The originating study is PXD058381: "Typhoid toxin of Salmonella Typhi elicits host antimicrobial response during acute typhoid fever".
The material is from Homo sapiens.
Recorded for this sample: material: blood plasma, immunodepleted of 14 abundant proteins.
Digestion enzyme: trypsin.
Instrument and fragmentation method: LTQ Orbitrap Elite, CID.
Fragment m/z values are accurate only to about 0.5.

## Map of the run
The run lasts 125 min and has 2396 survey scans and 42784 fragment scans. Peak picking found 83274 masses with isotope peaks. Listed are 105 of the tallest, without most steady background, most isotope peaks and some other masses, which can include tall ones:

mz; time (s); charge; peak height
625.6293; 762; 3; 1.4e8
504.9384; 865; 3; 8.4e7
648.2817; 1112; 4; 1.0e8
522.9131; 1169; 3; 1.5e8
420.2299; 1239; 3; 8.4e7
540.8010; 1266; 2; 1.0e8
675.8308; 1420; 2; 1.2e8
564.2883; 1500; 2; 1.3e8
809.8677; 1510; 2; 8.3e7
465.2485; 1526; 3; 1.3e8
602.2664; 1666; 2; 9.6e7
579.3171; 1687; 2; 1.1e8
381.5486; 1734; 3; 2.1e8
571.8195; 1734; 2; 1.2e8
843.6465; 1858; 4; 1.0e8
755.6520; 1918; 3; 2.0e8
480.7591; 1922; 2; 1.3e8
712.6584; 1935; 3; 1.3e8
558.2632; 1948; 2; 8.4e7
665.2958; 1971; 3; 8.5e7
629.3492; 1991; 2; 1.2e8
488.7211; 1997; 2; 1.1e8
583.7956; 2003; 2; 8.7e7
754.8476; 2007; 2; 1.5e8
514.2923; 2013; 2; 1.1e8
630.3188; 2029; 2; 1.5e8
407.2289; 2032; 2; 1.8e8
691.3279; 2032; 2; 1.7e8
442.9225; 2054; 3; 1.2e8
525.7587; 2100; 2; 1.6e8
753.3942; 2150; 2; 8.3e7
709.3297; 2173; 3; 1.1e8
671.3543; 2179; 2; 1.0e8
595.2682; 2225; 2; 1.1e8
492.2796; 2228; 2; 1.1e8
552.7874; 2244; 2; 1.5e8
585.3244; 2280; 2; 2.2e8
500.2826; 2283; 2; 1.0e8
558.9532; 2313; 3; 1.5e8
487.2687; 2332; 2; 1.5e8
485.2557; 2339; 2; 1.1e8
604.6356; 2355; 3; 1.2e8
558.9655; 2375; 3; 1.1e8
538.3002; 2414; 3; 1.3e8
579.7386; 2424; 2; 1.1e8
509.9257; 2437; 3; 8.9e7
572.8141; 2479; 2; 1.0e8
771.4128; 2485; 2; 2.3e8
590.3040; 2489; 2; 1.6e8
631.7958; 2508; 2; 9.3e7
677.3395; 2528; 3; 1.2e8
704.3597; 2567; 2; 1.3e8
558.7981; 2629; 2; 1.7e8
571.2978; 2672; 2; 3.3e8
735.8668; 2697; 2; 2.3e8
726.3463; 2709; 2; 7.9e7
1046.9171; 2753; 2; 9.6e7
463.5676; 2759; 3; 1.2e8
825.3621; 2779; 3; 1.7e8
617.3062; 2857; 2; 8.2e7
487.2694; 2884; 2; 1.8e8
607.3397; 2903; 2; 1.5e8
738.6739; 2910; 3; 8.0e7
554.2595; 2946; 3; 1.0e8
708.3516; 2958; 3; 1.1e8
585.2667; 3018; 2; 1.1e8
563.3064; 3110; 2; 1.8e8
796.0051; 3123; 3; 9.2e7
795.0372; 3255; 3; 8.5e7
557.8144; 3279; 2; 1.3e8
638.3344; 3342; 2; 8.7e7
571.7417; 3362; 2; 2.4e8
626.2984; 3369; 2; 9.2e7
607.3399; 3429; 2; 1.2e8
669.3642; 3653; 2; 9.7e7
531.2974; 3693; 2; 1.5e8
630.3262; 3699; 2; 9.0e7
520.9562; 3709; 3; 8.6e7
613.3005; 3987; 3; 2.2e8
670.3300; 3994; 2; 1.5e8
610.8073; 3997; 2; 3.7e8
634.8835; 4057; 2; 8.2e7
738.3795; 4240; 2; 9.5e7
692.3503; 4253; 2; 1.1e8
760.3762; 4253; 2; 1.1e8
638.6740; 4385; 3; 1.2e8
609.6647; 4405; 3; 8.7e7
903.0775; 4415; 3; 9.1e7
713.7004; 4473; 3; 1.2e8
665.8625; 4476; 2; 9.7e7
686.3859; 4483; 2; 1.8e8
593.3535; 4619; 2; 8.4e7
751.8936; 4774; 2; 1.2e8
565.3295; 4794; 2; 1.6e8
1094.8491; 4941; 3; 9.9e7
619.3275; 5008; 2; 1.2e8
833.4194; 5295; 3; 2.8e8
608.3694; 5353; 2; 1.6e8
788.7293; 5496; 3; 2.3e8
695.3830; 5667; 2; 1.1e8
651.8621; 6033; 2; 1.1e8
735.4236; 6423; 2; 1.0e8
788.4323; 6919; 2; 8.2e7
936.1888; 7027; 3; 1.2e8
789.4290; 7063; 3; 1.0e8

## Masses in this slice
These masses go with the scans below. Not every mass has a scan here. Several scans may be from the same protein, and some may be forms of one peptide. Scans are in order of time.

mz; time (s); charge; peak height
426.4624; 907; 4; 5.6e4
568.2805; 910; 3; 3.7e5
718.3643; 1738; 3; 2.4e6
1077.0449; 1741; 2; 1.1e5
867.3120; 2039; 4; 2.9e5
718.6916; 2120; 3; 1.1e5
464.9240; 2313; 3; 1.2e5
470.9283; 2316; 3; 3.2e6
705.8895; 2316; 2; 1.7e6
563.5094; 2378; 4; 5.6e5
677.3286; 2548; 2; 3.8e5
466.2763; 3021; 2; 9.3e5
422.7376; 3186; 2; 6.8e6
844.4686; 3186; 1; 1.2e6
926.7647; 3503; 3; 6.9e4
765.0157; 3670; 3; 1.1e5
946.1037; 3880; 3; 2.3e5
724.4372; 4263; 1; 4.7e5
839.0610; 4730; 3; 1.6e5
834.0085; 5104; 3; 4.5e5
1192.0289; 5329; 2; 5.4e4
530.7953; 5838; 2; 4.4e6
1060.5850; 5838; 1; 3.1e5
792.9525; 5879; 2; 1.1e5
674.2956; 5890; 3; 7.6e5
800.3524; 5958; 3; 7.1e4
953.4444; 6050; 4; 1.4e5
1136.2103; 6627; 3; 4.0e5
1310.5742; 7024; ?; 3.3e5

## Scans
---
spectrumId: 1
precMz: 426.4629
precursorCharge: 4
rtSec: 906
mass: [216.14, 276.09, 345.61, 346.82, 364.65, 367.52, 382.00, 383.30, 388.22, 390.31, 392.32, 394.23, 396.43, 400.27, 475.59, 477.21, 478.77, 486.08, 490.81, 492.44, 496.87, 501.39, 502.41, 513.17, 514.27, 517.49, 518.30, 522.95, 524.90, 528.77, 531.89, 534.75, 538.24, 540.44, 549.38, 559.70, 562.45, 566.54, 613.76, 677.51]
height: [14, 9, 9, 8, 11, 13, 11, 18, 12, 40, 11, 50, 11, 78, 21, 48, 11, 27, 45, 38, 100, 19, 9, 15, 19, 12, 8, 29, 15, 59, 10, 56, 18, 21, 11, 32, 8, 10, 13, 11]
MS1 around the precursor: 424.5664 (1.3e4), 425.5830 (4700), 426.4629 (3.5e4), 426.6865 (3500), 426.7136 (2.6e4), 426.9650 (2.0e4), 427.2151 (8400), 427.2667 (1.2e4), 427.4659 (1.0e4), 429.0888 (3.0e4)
Ion assignments:
276.09: y2+
390.31: y3+
477.21: y4+
559.70: y9++
534.75: y13+++
216.14: b2+
540.44: b9++
613.76: b10++
496.87: b8++ or y12+++
Best hit: TNIKEYKDSFSNEK
Assignment confidence: 99%
Other candidates: -

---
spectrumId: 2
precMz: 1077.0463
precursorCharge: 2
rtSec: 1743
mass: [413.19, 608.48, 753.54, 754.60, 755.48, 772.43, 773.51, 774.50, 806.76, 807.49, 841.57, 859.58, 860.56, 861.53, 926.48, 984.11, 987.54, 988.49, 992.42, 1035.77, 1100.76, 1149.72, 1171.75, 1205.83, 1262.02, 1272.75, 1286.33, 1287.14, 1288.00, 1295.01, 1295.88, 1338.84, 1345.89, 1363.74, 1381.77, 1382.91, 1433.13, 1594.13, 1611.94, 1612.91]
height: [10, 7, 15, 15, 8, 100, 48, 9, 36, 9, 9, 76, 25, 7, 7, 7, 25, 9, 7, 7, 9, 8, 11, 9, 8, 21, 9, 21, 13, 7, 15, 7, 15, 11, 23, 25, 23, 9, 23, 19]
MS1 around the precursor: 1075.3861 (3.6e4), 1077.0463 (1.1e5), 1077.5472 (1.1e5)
Ion assignments:
772.43: y7+
859.58: y8+
987.54: y9+
1100.76: y10+
1171.75: y11+
1272.75: y12+
1611.94: y16+
806.76: y16++
992.42: y19++
413.19: b4+
753.54: b8+
1381.77: b14+
841.57: y8-H2O+
1382.91: y13-H2O+
1035.77: b11-H2O+
1149.72: b12-NH3+
1363.74: b14-H2O+
773.51: y7+ isotope
860.56: y8+ isotope
988.49: y9+ isotope
1612.91: y16+ isotope
Best hit: LGNQEPGGQTALKSPPGVC[Carbamidomethyl]SR
Assignment confidence: 99%
Other candidates: -

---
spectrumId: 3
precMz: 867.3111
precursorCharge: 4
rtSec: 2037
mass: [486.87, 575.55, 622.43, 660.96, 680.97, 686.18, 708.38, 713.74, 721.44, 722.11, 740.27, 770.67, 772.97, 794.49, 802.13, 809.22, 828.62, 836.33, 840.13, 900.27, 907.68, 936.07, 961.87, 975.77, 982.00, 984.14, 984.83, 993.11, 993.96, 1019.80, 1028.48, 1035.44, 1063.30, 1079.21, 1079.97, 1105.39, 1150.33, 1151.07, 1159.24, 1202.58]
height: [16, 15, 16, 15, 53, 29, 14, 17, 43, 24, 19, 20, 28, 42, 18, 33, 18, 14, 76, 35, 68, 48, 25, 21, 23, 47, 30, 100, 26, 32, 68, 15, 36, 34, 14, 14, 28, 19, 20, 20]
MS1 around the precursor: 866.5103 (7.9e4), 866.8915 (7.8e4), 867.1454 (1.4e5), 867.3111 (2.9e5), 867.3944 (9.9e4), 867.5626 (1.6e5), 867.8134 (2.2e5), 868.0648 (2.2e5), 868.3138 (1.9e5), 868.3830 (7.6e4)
Ion assignments:
622.43: y9++
828.62: y12++
936.07: y14++
993.11: y15++
1028.48: y16++
686.18: y16+++
1079.21: y17++
1159.24: y18++
1202.58: y19++
802.13: y19+++
982.00: y23+++
740.27: b6+
900.27: b7+
1063.30: b8+
1150.33: b9+
575.55: b9++
722.11: b6-H2O+
Best hit: C[Pyro-carbamidomethyl]DQHTDC[Carbamidomethyl]YSC[Carbamidomethyl]TANTNDC[Carbamidomethyl]HWC[Carbamidomethyl]NDHC[Carbamidomethyl]VPR
Assignment confidence: 35%
Other candidates: something else (65%)

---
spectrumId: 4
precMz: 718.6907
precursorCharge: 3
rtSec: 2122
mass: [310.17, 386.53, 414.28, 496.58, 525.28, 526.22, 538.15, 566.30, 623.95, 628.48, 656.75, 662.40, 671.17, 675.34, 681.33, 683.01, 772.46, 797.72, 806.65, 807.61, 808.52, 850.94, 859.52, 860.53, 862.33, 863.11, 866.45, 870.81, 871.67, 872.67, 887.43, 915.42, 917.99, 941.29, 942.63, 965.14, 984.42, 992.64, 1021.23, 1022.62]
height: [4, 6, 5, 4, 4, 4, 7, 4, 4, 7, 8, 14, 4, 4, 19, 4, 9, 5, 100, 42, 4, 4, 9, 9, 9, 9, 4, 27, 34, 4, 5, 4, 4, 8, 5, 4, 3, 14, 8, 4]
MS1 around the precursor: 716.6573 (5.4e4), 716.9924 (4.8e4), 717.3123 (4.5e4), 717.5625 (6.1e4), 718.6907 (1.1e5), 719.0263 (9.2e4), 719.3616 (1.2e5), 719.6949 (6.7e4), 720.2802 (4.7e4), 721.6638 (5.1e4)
Compared with scan 2, this peptide measures about 0.97 Da heavier. Recurring here: that scan's y7+, y8+, y16++ and y19++.
Ion assignments:
675.34: y6+
772.46: y7+
859.52: y8+
806.65: y16++
870.81: y17++
992.64: y19++
662.40: y19+++
1021.23: y20++
681.33: y20+++
414.28: b4+
525.28: b5-H2O+
862.33: y17-H2O++ or y17-NH3++
Best hit: LGN[Deamidated]QEPGGQTALKSPPGVC[Carbamidomethyl]SR
Assignment confidence: 65%
Other candidates: LGNQ[Deamidated]EPGGQTALKSPPGVC[Carbamidomethyl]SR (25%)
The fragments leave the site open.

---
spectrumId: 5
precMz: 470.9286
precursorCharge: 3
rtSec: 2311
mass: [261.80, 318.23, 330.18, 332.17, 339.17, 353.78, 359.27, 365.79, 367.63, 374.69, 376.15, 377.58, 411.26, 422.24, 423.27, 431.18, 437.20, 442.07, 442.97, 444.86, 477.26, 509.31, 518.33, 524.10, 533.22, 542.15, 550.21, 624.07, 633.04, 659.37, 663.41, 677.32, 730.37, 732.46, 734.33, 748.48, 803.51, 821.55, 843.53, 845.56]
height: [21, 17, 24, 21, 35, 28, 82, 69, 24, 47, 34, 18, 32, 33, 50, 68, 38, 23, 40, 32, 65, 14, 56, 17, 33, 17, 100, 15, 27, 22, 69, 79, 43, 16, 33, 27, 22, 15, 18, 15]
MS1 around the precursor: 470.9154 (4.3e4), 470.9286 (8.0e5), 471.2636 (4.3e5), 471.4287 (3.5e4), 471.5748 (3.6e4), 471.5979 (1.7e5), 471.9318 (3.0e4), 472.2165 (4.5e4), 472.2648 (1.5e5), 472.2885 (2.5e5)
Ion assignments:
376.15: y3+
477.26: y4+
677.32: y6+
339.17: y6++
748.48: y7+
374.69: y7++
431.18: y8++
437.20: b4+
550.21: b5+
663.41: b6+
332.17: b6++
734.33: b7+
367.63: b7++
411.26: b8++
518.33: b10++
633.04: b12++
659.37: y6-H2O+
330.18: y6-H2O++
533.22: b5-NH3+
509.31: b10-H2O++
Best hit: NHNALLASLTTQK
Assignment confidence: 99%
Other candidates: -

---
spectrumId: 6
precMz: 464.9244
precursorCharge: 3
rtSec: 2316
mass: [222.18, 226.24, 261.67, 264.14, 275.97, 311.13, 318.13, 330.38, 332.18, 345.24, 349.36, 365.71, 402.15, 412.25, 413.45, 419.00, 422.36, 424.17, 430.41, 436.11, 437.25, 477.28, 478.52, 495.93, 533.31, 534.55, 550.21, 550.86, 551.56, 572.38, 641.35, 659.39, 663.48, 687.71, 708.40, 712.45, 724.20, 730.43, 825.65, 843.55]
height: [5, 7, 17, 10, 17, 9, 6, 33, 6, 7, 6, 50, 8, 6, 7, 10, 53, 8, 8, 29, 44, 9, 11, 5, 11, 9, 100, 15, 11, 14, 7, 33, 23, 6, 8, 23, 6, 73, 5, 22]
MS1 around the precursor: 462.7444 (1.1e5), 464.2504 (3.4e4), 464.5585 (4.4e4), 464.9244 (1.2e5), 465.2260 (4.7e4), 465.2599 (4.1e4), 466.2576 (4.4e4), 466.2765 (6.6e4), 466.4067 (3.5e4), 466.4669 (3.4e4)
Compared with scan 5, this peptide measures about 18.01 Da lighter. The peaks in common include that scan's b4+, b5+, b6+, b6++ and y4+. Shifted by that mass, divided by the ion's charge: that scan's b8++ to 402.15, y6+ to 659.39, y6++ to 330.38, y7+ to 730.43, y7++ to 365.71.
Ion assignments:
477.28: y4+
659.39: y6+
330.38: y6++
730.43: y7+
365.71: y7++
843.55: y8+
422.36: y8++
437.25: b4+
550.21: b5+
275.97: b5++
663.48: b6+
332.18: b6++
402.15: b8++
572.38: y5-H2O+
641.35: y6-H2O+
712.45: y7-H2O+
413.45: y8-H2O++
533.31: b5-NH3+
550.86: b11-H2O++
Best hit: NHNALLAS[Dehydrated]LTTQK
Assignment confidence: 65%
Other candidates: NHNALLASLTT[Dehydrated]QK (10%); NHNALLASLT[Dehydrated]TQK (10%); something else (15%)
The fragments leave the site open.

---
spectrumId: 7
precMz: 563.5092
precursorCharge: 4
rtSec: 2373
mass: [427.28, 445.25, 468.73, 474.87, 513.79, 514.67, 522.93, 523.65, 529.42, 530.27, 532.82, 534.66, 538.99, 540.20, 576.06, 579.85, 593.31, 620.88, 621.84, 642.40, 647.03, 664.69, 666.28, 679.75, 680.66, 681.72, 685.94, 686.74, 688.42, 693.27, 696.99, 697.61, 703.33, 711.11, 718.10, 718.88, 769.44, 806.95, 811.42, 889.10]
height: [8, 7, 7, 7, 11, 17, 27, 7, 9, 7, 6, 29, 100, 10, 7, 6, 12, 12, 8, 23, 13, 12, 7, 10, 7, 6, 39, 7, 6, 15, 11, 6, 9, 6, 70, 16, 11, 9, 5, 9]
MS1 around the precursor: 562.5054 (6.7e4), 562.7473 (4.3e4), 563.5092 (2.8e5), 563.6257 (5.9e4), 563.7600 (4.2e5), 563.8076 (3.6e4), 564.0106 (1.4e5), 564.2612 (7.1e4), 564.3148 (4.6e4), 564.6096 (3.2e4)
Ion assignments:
427.28: y3+
703.33: y5+
445.25: y6++
513.79: y7++
647.03: y9++
889.10: y13++
685.94: y15+++
718.10: y16+++
693.27: b16+++
Best hit: VPMM[Oxidation]LQDQEHHWYLHDR
Assignment confidence: 50%
Other candidates: VPM[Oxidation]MLQDQEHHWYLHDR (45%)
The fragments leave the site open.

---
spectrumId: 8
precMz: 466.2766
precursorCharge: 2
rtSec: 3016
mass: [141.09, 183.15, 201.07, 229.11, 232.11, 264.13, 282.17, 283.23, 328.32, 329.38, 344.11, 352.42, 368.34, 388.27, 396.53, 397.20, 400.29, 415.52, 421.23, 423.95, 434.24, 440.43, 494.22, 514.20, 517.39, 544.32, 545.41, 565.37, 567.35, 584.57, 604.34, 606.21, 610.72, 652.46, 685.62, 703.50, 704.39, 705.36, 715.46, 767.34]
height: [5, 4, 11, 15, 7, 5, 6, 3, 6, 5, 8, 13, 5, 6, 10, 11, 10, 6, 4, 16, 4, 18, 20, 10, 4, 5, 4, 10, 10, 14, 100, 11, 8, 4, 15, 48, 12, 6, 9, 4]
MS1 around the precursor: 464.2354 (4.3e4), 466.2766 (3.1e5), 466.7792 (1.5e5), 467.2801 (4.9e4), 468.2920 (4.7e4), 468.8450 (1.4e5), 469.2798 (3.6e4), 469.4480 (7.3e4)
Ion assignments:
388.27: y3+
517.39: y4+
604.34: y5+
703.50: y6+
352.42: y6++
229.11: b2+
328.32: b3+
544.32: b5+
397.20: b4-H2O+
767.34: b7-H2O+
201.07: a2+
704.39: y6+ isotope
Best hit: DLVSELKK
Assignment confidence: 98%
Other candidates: -

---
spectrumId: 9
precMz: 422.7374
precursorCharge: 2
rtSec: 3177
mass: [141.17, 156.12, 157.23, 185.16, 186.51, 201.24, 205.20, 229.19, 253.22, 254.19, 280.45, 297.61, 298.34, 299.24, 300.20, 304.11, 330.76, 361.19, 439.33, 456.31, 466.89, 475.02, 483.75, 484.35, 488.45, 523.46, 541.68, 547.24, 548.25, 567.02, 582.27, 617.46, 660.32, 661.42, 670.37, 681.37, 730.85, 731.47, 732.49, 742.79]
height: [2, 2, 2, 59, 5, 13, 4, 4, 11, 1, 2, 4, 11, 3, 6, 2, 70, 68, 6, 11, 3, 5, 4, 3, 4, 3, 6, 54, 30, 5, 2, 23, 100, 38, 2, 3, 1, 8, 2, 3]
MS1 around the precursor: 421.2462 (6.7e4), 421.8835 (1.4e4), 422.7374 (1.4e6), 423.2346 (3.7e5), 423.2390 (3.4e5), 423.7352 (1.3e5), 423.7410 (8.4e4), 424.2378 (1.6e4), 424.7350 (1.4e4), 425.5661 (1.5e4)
Ion assignments:
361.19: y3+
547.24: y4+
660.32: y5+
330.76: y5++
731.47: y6+
185.16: b2+
298.34: b3+
484.35: b4+
670.37: b6+
456.31: a4+
661.42: y5+ isotope
732.49: y6+ isotope
Best hit: LALWEGR
Assignment confidence: 85%
Other candidates: something else (15%)

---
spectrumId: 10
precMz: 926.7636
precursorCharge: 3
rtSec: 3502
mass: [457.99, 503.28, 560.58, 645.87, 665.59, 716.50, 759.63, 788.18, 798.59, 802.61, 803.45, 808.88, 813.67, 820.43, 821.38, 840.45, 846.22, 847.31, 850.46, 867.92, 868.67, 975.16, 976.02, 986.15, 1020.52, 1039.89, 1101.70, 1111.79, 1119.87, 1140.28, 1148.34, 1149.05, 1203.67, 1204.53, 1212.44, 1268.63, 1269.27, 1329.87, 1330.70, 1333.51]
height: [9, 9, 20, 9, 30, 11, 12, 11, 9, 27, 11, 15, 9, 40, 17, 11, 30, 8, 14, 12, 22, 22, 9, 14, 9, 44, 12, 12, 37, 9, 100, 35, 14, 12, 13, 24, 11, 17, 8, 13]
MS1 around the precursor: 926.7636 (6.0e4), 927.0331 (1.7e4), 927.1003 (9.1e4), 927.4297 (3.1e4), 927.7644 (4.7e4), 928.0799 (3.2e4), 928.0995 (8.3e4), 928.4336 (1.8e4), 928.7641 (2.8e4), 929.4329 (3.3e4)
Ion assignments:
503.28: y4+
716.50: y13++
868.67: y16++
975.16: y18++
1039.89: y19++
1119.87: y20++
1148.34: y21++
1212.44: y22++
1268.63: y23++
846.22: y23+++
1333.51: y24++
560.58: y15+++ or y10++
Best hit: LELQGC[Carbamidomethyl]EVNGC[Carbamidomethyl]STPLGMEN[Deamidated]GKIENK
Assignment confidence: 45%
Other candidates: LELQGC[Carbamidomethyl]EVN[Deamidated]GC[Carbamidomethyl]STPLGMENGKIENK (40%); something else (15%)
The fragments leave the site open.

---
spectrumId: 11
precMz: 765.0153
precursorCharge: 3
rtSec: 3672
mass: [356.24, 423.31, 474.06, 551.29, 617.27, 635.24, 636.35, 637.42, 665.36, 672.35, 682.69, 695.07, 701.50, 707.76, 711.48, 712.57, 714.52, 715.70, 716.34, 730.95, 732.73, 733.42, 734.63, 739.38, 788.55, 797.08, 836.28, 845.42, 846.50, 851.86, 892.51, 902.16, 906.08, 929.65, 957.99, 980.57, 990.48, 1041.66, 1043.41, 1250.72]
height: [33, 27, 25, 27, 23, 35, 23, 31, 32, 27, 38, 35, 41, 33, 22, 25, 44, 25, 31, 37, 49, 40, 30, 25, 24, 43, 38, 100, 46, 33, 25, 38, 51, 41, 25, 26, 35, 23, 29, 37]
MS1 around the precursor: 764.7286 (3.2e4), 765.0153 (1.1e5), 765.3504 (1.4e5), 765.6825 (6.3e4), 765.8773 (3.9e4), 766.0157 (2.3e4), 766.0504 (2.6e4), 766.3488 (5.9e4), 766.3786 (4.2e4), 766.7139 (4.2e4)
Ion assignments:
635.24: y6+
845.42: y8+
423.31: y8++
474.06: y9++
1250.72: y12+
682.69: y13++
732.73: y14++
797.08: y15++
356.24: b3+
701.50: b6+
929.65: b8+
1043.41: b9+
665.36: b12-H2O++
846.50: y8+ isotope
Best hit: LELQGC[Carbamidomethyl]EVNGC[Carbamidomethyl]STPLGMENGK
Assignment confidence: 90%
Other candidates: -

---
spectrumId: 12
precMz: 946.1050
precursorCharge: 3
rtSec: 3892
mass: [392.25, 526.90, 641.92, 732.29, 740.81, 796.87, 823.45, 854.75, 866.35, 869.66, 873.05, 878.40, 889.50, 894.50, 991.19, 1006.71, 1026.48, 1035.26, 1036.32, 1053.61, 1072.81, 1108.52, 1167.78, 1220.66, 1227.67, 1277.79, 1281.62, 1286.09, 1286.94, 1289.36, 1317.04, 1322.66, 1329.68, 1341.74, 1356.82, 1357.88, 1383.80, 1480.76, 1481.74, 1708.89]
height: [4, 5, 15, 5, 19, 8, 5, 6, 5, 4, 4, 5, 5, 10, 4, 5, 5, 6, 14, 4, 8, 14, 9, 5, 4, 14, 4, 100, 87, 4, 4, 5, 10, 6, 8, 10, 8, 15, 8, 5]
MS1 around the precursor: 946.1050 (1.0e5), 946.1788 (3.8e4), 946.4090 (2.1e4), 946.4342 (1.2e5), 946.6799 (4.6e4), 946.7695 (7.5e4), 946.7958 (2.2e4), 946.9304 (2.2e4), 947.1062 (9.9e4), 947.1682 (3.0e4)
Ion assignments:
526.90: y8++
1167.78: y9+
641.92: y10++
1383.80: y11+
1480.76: y12+
740.81: y12++
1708.89: y14+
1286.09: y21++
1227.67: b10+
1356.82: b11+
1481.74: y12+ isotope
Best hit: HQPQEFPTYVEPTN[Deamidated]DEIC[Carbamidomethyl]EAFRK
Assignment confidence: 40%
Other candidates: something else (60%)

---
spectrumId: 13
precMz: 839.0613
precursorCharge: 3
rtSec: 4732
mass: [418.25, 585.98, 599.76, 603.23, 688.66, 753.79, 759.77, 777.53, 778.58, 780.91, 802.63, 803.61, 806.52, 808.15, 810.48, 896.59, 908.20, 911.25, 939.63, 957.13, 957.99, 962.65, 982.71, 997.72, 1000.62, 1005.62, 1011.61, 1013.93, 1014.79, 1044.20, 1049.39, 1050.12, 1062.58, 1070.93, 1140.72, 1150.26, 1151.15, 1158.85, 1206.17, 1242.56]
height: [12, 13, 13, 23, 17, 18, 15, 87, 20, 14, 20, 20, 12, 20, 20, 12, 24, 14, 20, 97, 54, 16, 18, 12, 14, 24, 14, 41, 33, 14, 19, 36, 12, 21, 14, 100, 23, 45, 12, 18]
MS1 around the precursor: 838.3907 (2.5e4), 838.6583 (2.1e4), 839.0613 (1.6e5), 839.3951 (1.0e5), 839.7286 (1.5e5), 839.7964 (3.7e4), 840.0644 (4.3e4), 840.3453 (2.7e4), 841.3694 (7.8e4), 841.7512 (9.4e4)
Ion assignments:
896.59: y8+
1011.61: y9+
1140.72: y10+
777.53: y14++
957.13: y17++
1013.93: y18++
1049.39: y19++
1158.85: y20++
418.25: b3+
603.23: b5+
688.66: b12++
810.48: b14++
1070.93: b19++
Best hit: AQW[Dioxidation]ANPFDPSKTEDSSSFLIDK
Assignment confidence: 90%
Other candidates: -

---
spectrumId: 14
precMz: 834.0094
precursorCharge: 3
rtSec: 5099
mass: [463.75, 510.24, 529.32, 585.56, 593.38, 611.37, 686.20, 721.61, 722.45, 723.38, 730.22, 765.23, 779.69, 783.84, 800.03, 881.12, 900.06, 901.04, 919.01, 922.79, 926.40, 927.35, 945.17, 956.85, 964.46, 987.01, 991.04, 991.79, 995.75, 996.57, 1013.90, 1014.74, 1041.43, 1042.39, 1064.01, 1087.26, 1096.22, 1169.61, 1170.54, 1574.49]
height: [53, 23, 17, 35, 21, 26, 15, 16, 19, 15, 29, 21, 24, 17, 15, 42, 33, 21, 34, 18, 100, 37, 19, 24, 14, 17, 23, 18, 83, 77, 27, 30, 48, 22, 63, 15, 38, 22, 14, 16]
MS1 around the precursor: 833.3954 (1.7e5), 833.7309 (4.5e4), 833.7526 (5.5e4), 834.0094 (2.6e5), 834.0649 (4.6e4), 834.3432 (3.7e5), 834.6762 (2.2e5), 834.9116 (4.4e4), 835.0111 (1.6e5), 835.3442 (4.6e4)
Ion assignments:
926.40: y7+
463.75: y7++
1041.43: y8+
1169.61: y10+
585.56: y10++
765.23: y13++
881.12: y15++
995.75: y17++
1087.26: y19++
510.24: b5+
611.37: b6+
730.22: b14++
987.01: y17-H2O++
593.38: b6-H2O+
722.45: b7-H2O+
721.61: b14-H2O++
927.35: y7+ isotope
1042.39: y8+ isotope
1170.54: y10+ isotope
Best hit: EVVS[Dehydrated]LTEAC[Carbamidomethyl]C[Carbamidomethyl]AEGADPDC[Carbamidomethyl]YDTR
Assignment confidence: 15%
Other candidates: E[Dehydrated]VVSLTEAC[Carbamidomethyl]C[Carbamidomethyl]AEGADPDC[Carbamidomethyl]YDTR (10%); EVVSLT[Dehydrated]EAC[Carbamidomethyl]C[Carbamidomethyl]AEGADPDC[Carbamidomethyl]YDTR (10%); something else (65%)
The fragments leave the site open.

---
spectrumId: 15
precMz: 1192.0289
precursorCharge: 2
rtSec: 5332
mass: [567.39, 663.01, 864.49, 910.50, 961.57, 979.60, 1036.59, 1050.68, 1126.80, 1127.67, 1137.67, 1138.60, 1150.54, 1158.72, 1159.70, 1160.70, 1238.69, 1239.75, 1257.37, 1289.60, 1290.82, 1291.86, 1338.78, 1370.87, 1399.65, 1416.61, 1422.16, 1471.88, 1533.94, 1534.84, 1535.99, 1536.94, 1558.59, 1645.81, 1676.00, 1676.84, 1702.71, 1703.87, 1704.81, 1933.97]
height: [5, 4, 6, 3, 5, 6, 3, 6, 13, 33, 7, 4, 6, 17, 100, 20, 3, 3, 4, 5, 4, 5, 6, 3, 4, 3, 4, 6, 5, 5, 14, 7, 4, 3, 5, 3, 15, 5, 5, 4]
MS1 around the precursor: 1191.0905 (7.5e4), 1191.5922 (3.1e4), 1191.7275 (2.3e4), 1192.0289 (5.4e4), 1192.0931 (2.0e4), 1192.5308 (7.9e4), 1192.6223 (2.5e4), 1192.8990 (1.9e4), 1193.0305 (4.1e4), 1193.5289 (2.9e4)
Ion assignments:
567.39: y4+
864.49: y7+
979.60: y8+
1050.68: y9+
1137.67: y10+
1238.69: y11+
1558.59: y13+
1645.81: y14+
1702.71: y15+
961.57: y8-H2O+
1127.67: b10-H2O+
1138.60: y10+ isotope
1703.87: y15+ isotope
Best hit: SYLSMVGSC[Carbamidomethyl]C[Carbamidomethyl]TSAS[Formyl]PTVC[Carbamidomethyl]FLK
Assignment confidence: 40%
Other candidates: something else (60%)

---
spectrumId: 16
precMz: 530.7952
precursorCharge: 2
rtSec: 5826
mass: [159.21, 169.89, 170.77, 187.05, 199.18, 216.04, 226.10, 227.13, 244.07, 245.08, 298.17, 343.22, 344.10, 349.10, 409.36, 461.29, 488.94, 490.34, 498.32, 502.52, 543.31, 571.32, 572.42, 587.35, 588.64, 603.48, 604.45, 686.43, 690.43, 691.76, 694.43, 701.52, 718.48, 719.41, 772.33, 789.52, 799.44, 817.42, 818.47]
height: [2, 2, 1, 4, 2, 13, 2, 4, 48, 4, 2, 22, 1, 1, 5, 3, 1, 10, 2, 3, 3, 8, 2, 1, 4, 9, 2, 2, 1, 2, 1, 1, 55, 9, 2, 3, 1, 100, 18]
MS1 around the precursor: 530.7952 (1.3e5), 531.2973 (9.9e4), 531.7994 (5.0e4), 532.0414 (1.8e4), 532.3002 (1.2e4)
Ion assignments:
490.34: y4+
603.48: y5+
718.48: y6+
409.36: y7++
502.52: y8++
571.32: b5+
216.04: a2+
543.31: a5+
789.52: a7+
244.07: b2+ or y2+
343.22: b3+ or y3+
817.42: y7+ or b7+
572.42: b5+ isotope
604.45: y5+ isotope
719.41: y6+ isotope
Best hit: GWVDLFVPK
Assignment confidence: 99%
Other candidates: -

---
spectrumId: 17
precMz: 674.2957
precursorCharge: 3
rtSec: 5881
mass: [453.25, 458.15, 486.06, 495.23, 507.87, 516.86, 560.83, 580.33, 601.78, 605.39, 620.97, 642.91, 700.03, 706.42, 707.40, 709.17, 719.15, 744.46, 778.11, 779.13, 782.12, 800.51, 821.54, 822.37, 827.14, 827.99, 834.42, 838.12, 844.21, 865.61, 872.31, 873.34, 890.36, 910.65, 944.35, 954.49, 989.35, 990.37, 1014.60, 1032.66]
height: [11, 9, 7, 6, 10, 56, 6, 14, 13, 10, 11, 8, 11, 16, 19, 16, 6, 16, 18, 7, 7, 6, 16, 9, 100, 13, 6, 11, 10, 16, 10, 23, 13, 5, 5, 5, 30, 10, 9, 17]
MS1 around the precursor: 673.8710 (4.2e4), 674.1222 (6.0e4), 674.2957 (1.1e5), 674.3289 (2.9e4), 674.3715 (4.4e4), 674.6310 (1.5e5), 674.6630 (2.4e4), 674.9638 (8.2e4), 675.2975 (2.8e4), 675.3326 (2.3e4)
Ion assignments:
580.33: y5+
1032.66: y9+
516.86: y9++
458.15: b4+
605.39: b5+
719.15: b6+
890.36: b8+
989.35: b9+
495.23: b9++
800.51: b15++
844.21: b16++
642.91: y12-H2O++
700.03: y13-H2O++
872.31: b8-H2O+
873.34: b8-NH3+
709.17: y13++ or y6+
990.37: b9+ isotope
Best hit: C[Pyro-carbamidomethyl]GPC[Carbamidomethyl]FNNGVPILEGTSC[Carbamidomethyl]R
Assignment confidence: 70%
Other candidates: something else (30%)

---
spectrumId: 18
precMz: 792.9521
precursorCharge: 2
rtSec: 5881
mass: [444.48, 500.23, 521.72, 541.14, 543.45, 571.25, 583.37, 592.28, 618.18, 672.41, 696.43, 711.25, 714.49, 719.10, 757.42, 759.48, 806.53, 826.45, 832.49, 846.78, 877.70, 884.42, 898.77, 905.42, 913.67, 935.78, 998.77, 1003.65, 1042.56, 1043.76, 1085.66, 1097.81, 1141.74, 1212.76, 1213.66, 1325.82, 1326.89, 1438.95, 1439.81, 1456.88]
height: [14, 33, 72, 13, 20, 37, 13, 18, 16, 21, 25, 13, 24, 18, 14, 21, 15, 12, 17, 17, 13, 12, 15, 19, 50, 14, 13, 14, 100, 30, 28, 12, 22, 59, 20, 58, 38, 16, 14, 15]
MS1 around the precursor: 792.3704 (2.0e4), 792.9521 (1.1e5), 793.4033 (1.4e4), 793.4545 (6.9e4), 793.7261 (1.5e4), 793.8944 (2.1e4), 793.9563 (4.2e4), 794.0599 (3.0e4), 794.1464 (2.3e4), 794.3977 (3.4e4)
Ion assignments:
444.48: y4+
543.45: y5+
672.41: y6+
1085.66: y10+
500.23: b4+
714.49: b6+
913.67: b8+
1042.56: b9+
521.72: b9++
1141.74: b10+
571.25: b10++
1212.76: b11+
1325.82: b12+
1438.95: b13+
583.37: b5-H2O+
696.43: b6-H2O+
1043.76: b9+ isotope
1213.66: b11+ isotope
1326.89: b12+ isotope
1439.81: b13+ isotope
Best hit: [Formyl]-SRLDTLAQEVALLK
Assignment confidence: 55%
Other candidates: S[Formyl]RLDTLAQEVALLK (20%); something else (25%)
The fragments leave the site open.

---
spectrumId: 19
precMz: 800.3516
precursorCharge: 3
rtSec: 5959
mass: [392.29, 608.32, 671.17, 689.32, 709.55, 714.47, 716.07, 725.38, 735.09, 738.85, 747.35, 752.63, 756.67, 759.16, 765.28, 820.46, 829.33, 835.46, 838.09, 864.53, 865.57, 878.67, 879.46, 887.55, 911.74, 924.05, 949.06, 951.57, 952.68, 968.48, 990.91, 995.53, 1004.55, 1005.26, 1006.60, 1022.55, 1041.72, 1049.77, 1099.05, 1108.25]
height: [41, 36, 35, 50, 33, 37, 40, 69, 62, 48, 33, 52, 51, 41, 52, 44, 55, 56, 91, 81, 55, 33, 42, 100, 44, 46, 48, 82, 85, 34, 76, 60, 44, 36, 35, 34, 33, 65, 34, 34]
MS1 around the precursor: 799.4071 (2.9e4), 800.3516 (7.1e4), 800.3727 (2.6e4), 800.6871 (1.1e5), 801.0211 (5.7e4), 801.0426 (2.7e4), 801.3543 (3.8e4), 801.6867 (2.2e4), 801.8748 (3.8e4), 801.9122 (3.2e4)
Ion assignments:
864.53: y7+
951.57: y8+
1022.55: y9+
838.09: y15++
887.55: y16++
1004.55: y18++
392.29: b3+
725.38: b6+
689.32: b12++
865.57: y7+ isotope
Best hit: [Formyl]-SYLSM[Oxidation]VGSC[Carbamidomethyl]C[Carbamidomethyl]TSASPTVC[Carbamidomethyl]FLK
Assignment confidence: 35%
Other candidates: something else (65%)

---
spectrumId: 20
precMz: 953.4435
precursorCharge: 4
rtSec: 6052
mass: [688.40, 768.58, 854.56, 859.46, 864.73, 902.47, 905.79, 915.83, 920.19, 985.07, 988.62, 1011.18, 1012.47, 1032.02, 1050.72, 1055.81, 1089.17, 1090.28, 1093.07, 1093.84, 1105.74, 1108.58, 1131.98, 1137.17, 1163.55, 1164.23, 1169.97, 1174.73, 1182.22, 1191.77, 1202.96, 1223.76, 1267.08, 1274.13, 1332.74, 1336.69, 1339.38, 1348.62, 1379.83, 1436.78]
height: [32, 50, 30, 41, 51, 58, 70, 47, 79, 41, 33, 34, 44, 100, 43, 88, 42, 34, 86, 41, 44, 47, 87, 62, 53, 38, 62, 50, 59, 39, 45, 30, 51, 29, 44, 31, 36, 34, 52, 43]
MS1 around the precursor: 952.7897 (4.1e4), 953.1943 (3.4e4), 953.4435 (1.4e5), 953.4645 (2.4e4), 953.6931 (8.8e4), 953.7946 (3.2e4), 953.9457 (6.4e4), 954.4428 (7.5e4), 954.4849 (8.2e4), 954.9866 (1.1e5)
Ion assignments:
988.62: y18++
1032.02: y19++
1379.83: y26++
1436.78: y27++
1050.72: y29+++
1131.98: y31+++
1011.18: b19++
Best hit: GM[Oxidation]VLDENYNNLANAVISVSGINHDVTSGDHGDYFR isolated at M+1
Assignment confidence: 70%
Other candidates: something else (30%)

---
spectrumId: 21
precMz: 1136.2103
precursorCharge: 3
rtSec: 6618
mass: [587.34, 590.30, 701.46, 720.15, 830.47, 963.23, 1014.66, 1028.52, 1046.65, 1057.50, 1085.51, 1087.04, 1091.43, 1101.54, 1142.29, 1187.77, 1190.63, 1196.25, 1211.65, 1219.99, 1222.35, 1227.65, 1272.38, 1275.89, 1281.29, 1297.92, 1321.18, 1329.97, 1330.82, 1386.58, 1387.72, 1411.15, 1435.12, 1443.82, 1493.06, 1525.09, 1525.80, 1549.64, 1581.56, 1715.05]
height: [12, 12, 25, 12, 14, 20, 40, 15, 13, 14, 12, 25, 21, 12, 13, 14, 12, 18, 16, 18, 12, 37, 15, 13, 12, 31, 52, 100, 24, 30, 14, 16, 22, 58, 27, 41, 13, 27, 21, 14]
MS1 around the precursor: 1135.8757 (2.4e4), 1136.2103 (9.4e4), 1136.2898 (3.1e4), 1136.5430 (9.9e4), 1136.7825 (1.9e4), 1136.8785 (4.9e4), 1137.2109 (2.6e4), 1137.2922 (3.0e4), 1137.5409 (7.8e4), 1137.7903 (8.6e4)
Ion assignments:
587.34: y5+
701.46: y6+
830.47: y7+
1014.66: y9+
1028.52: y17++
1085.51: y18++
1142.29: y19++
1227.65: y21++
1329.97: y23++
1386.58: y24++
1525.09: y26++
1581.56: y27++
1087.04: y28+++
1187.77: b20-H2O++
Best hit: FPLYNLGFGNNLNYNFLENM[Oxidation]ALENHGFAR isolated at M+1
Assignment confidence: 45%
Other candidates: FPLYNLGFGNNLNYN[Deamidated]FLENM[Oxidation]ALENHGFAR (10%); FPLYNLGFGN[Deamidated]NLNYNFLENM[Oxidation]ALENHGFAR (10%); FPLYNLGFGNNLN[Deamidated]YNFLENM[Oxidation]ALENHGFAR (10%); something else (25%)

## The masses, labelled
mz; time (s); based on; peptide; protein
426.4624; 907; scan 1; TNIKEYKDSFSNEK; ATRN
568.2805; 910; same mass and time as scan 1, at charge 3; TNIKEYKDSFSNEK; ATRN
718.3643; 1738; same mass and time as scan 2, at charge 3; LGNQEPGGQTALKSPPGVC[Carbamidomethyl]SR; SERPINF2
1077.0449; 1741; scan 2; LGNQEPGGQTALKSPPGVC[Carbamidomethyl]SR; SERPINF2
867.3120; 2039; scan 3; C[Pyro-carbamidomethyl]DQHTDC[Carbamidomethyl]YSC[Carbamidomethyl]TANTNDC[Carbamidomethyl]HWC[Carbamidomethyl]NDHC[Carbamidomethyl]VPR (only a guess); ATRN, if the peptide is right
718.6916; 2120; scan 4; LGN[Deamidated]QEPGGQTALKSPPGVC[Carbamidomethyl]SR (site uncertain); SERPINF2
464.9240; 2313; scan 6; NHNALLAS[Dehydrated]LTTQK (site uncertain); ATRN
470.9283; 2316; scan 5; NHNALLASLTTQK; ATRN
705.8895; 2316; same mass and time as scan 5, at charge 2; NHNALLASLTTQK; ATRN
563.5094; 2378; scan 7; VPMM[Oxidation]LQDQEHHWYLHDR (site uncertain); SERPINA4
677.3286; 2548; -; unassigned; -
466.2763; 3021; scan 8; DLVSELKK; SERPINA4
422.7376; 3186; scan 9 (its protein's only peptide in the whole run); LALWEGR; FARP1 (rests on one peptide)
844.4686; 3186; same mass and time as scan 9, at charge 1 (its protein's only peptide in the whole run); LALWEGR; FARP1 (rests on one peptide)
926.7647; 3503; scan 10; LELQGC[Carbamidomethyl]EVNGC[Carbamidomethyl]STPLGMEN[Deamidated]GKIENK (site uncertain); F5
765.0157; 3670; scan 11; LELQGC[Carbamidomethyl]EVNGC[Carbamidomethyl]STPLGMENGK; F5
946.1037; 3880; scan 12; HQPQEFPTYVEPTN[Deamidated]DEIC[Carbamidomethyl]EAFRK (only a guess); GC, if the peptide is right
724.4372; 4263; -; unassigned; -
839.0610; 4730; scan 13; AQW[Dioxidation]ANPFDPSKTEDSSSFLIDK; SERPINA7
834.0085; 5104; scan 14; EVVS[Dehydrated]LTEAC[Carbamidomethyl]C[Carbamidomethyl]AEGADPDC[Carbamidomethyl]YDTR (only a guess); GC, if the peptide is right
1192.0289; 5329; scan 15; SYLSMVGSC[Carbamidomethyl]C[Carbamidomethyl]TSAS[Formyl]PTVC[Carbamidomethyl]FLK (only a guess); GC, if the peptide is right
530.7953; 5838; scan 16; GWVDLFVPK; SERPINA7
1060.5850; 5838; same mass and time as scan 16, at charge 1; GWVDLFVPK; SERPINA7
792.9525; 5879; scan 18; [Formyl]-SRLDTLAQEVALLK (uncertain); CLEC3B, if the peptide is right
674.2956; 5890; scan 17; C[Pyro-carbamidomethyl]GPC[Carbamidomethyl]FNNGVPILEGTSC[Carbamidomethyl]R (uncertain); C8A, if the peptide is right
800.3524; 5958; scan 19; [Formyl]-SYLSM[Oxidation]VGSC[Carbamidomethyl]C[Carbamidomethyl]TSASPTVC[Carbamidomethyl]FLK (only a guess); GC, if the peptide is right
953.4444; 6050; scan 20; GM[Oxidation]VLDENYNNLANAVISVSGINHDVTSGDHGDYFR isolated at M+1 (uncertain); CPN1, if the peptide is right
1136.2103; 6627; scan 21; FPLYNLGFGNNLNYNFLENM[Oxidation]ALENHGFAR isolated at M+1 (only a guess); ITIH3, if the peptide is right
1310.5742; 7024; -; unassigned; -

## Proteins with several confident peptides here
- Scans 1, 5 and 6: 2 peptides of Attractin (ATRN, O75882). These scans cover residues 818-830 and 1229-1242 of its 1429 residues. Scan 3 may belong here too.
- Scans 7 and 8: 2 peptides of Kallistatin (SERPINA4, P29622). These scans cover residues 196-203 and 243-259 of its 427 residues.
- Scans 10 and 11: 2 peptides of Coagulation factor V (F5, P12259). These scans cover residues 2056-2080 of its 2224 residues.
- Scans 13 and 16: 2 peptides of Thyroxine-binding globulin (SERPINA7, P05543). These scans cover residues 208-229 and 299-307 of its 415 residues.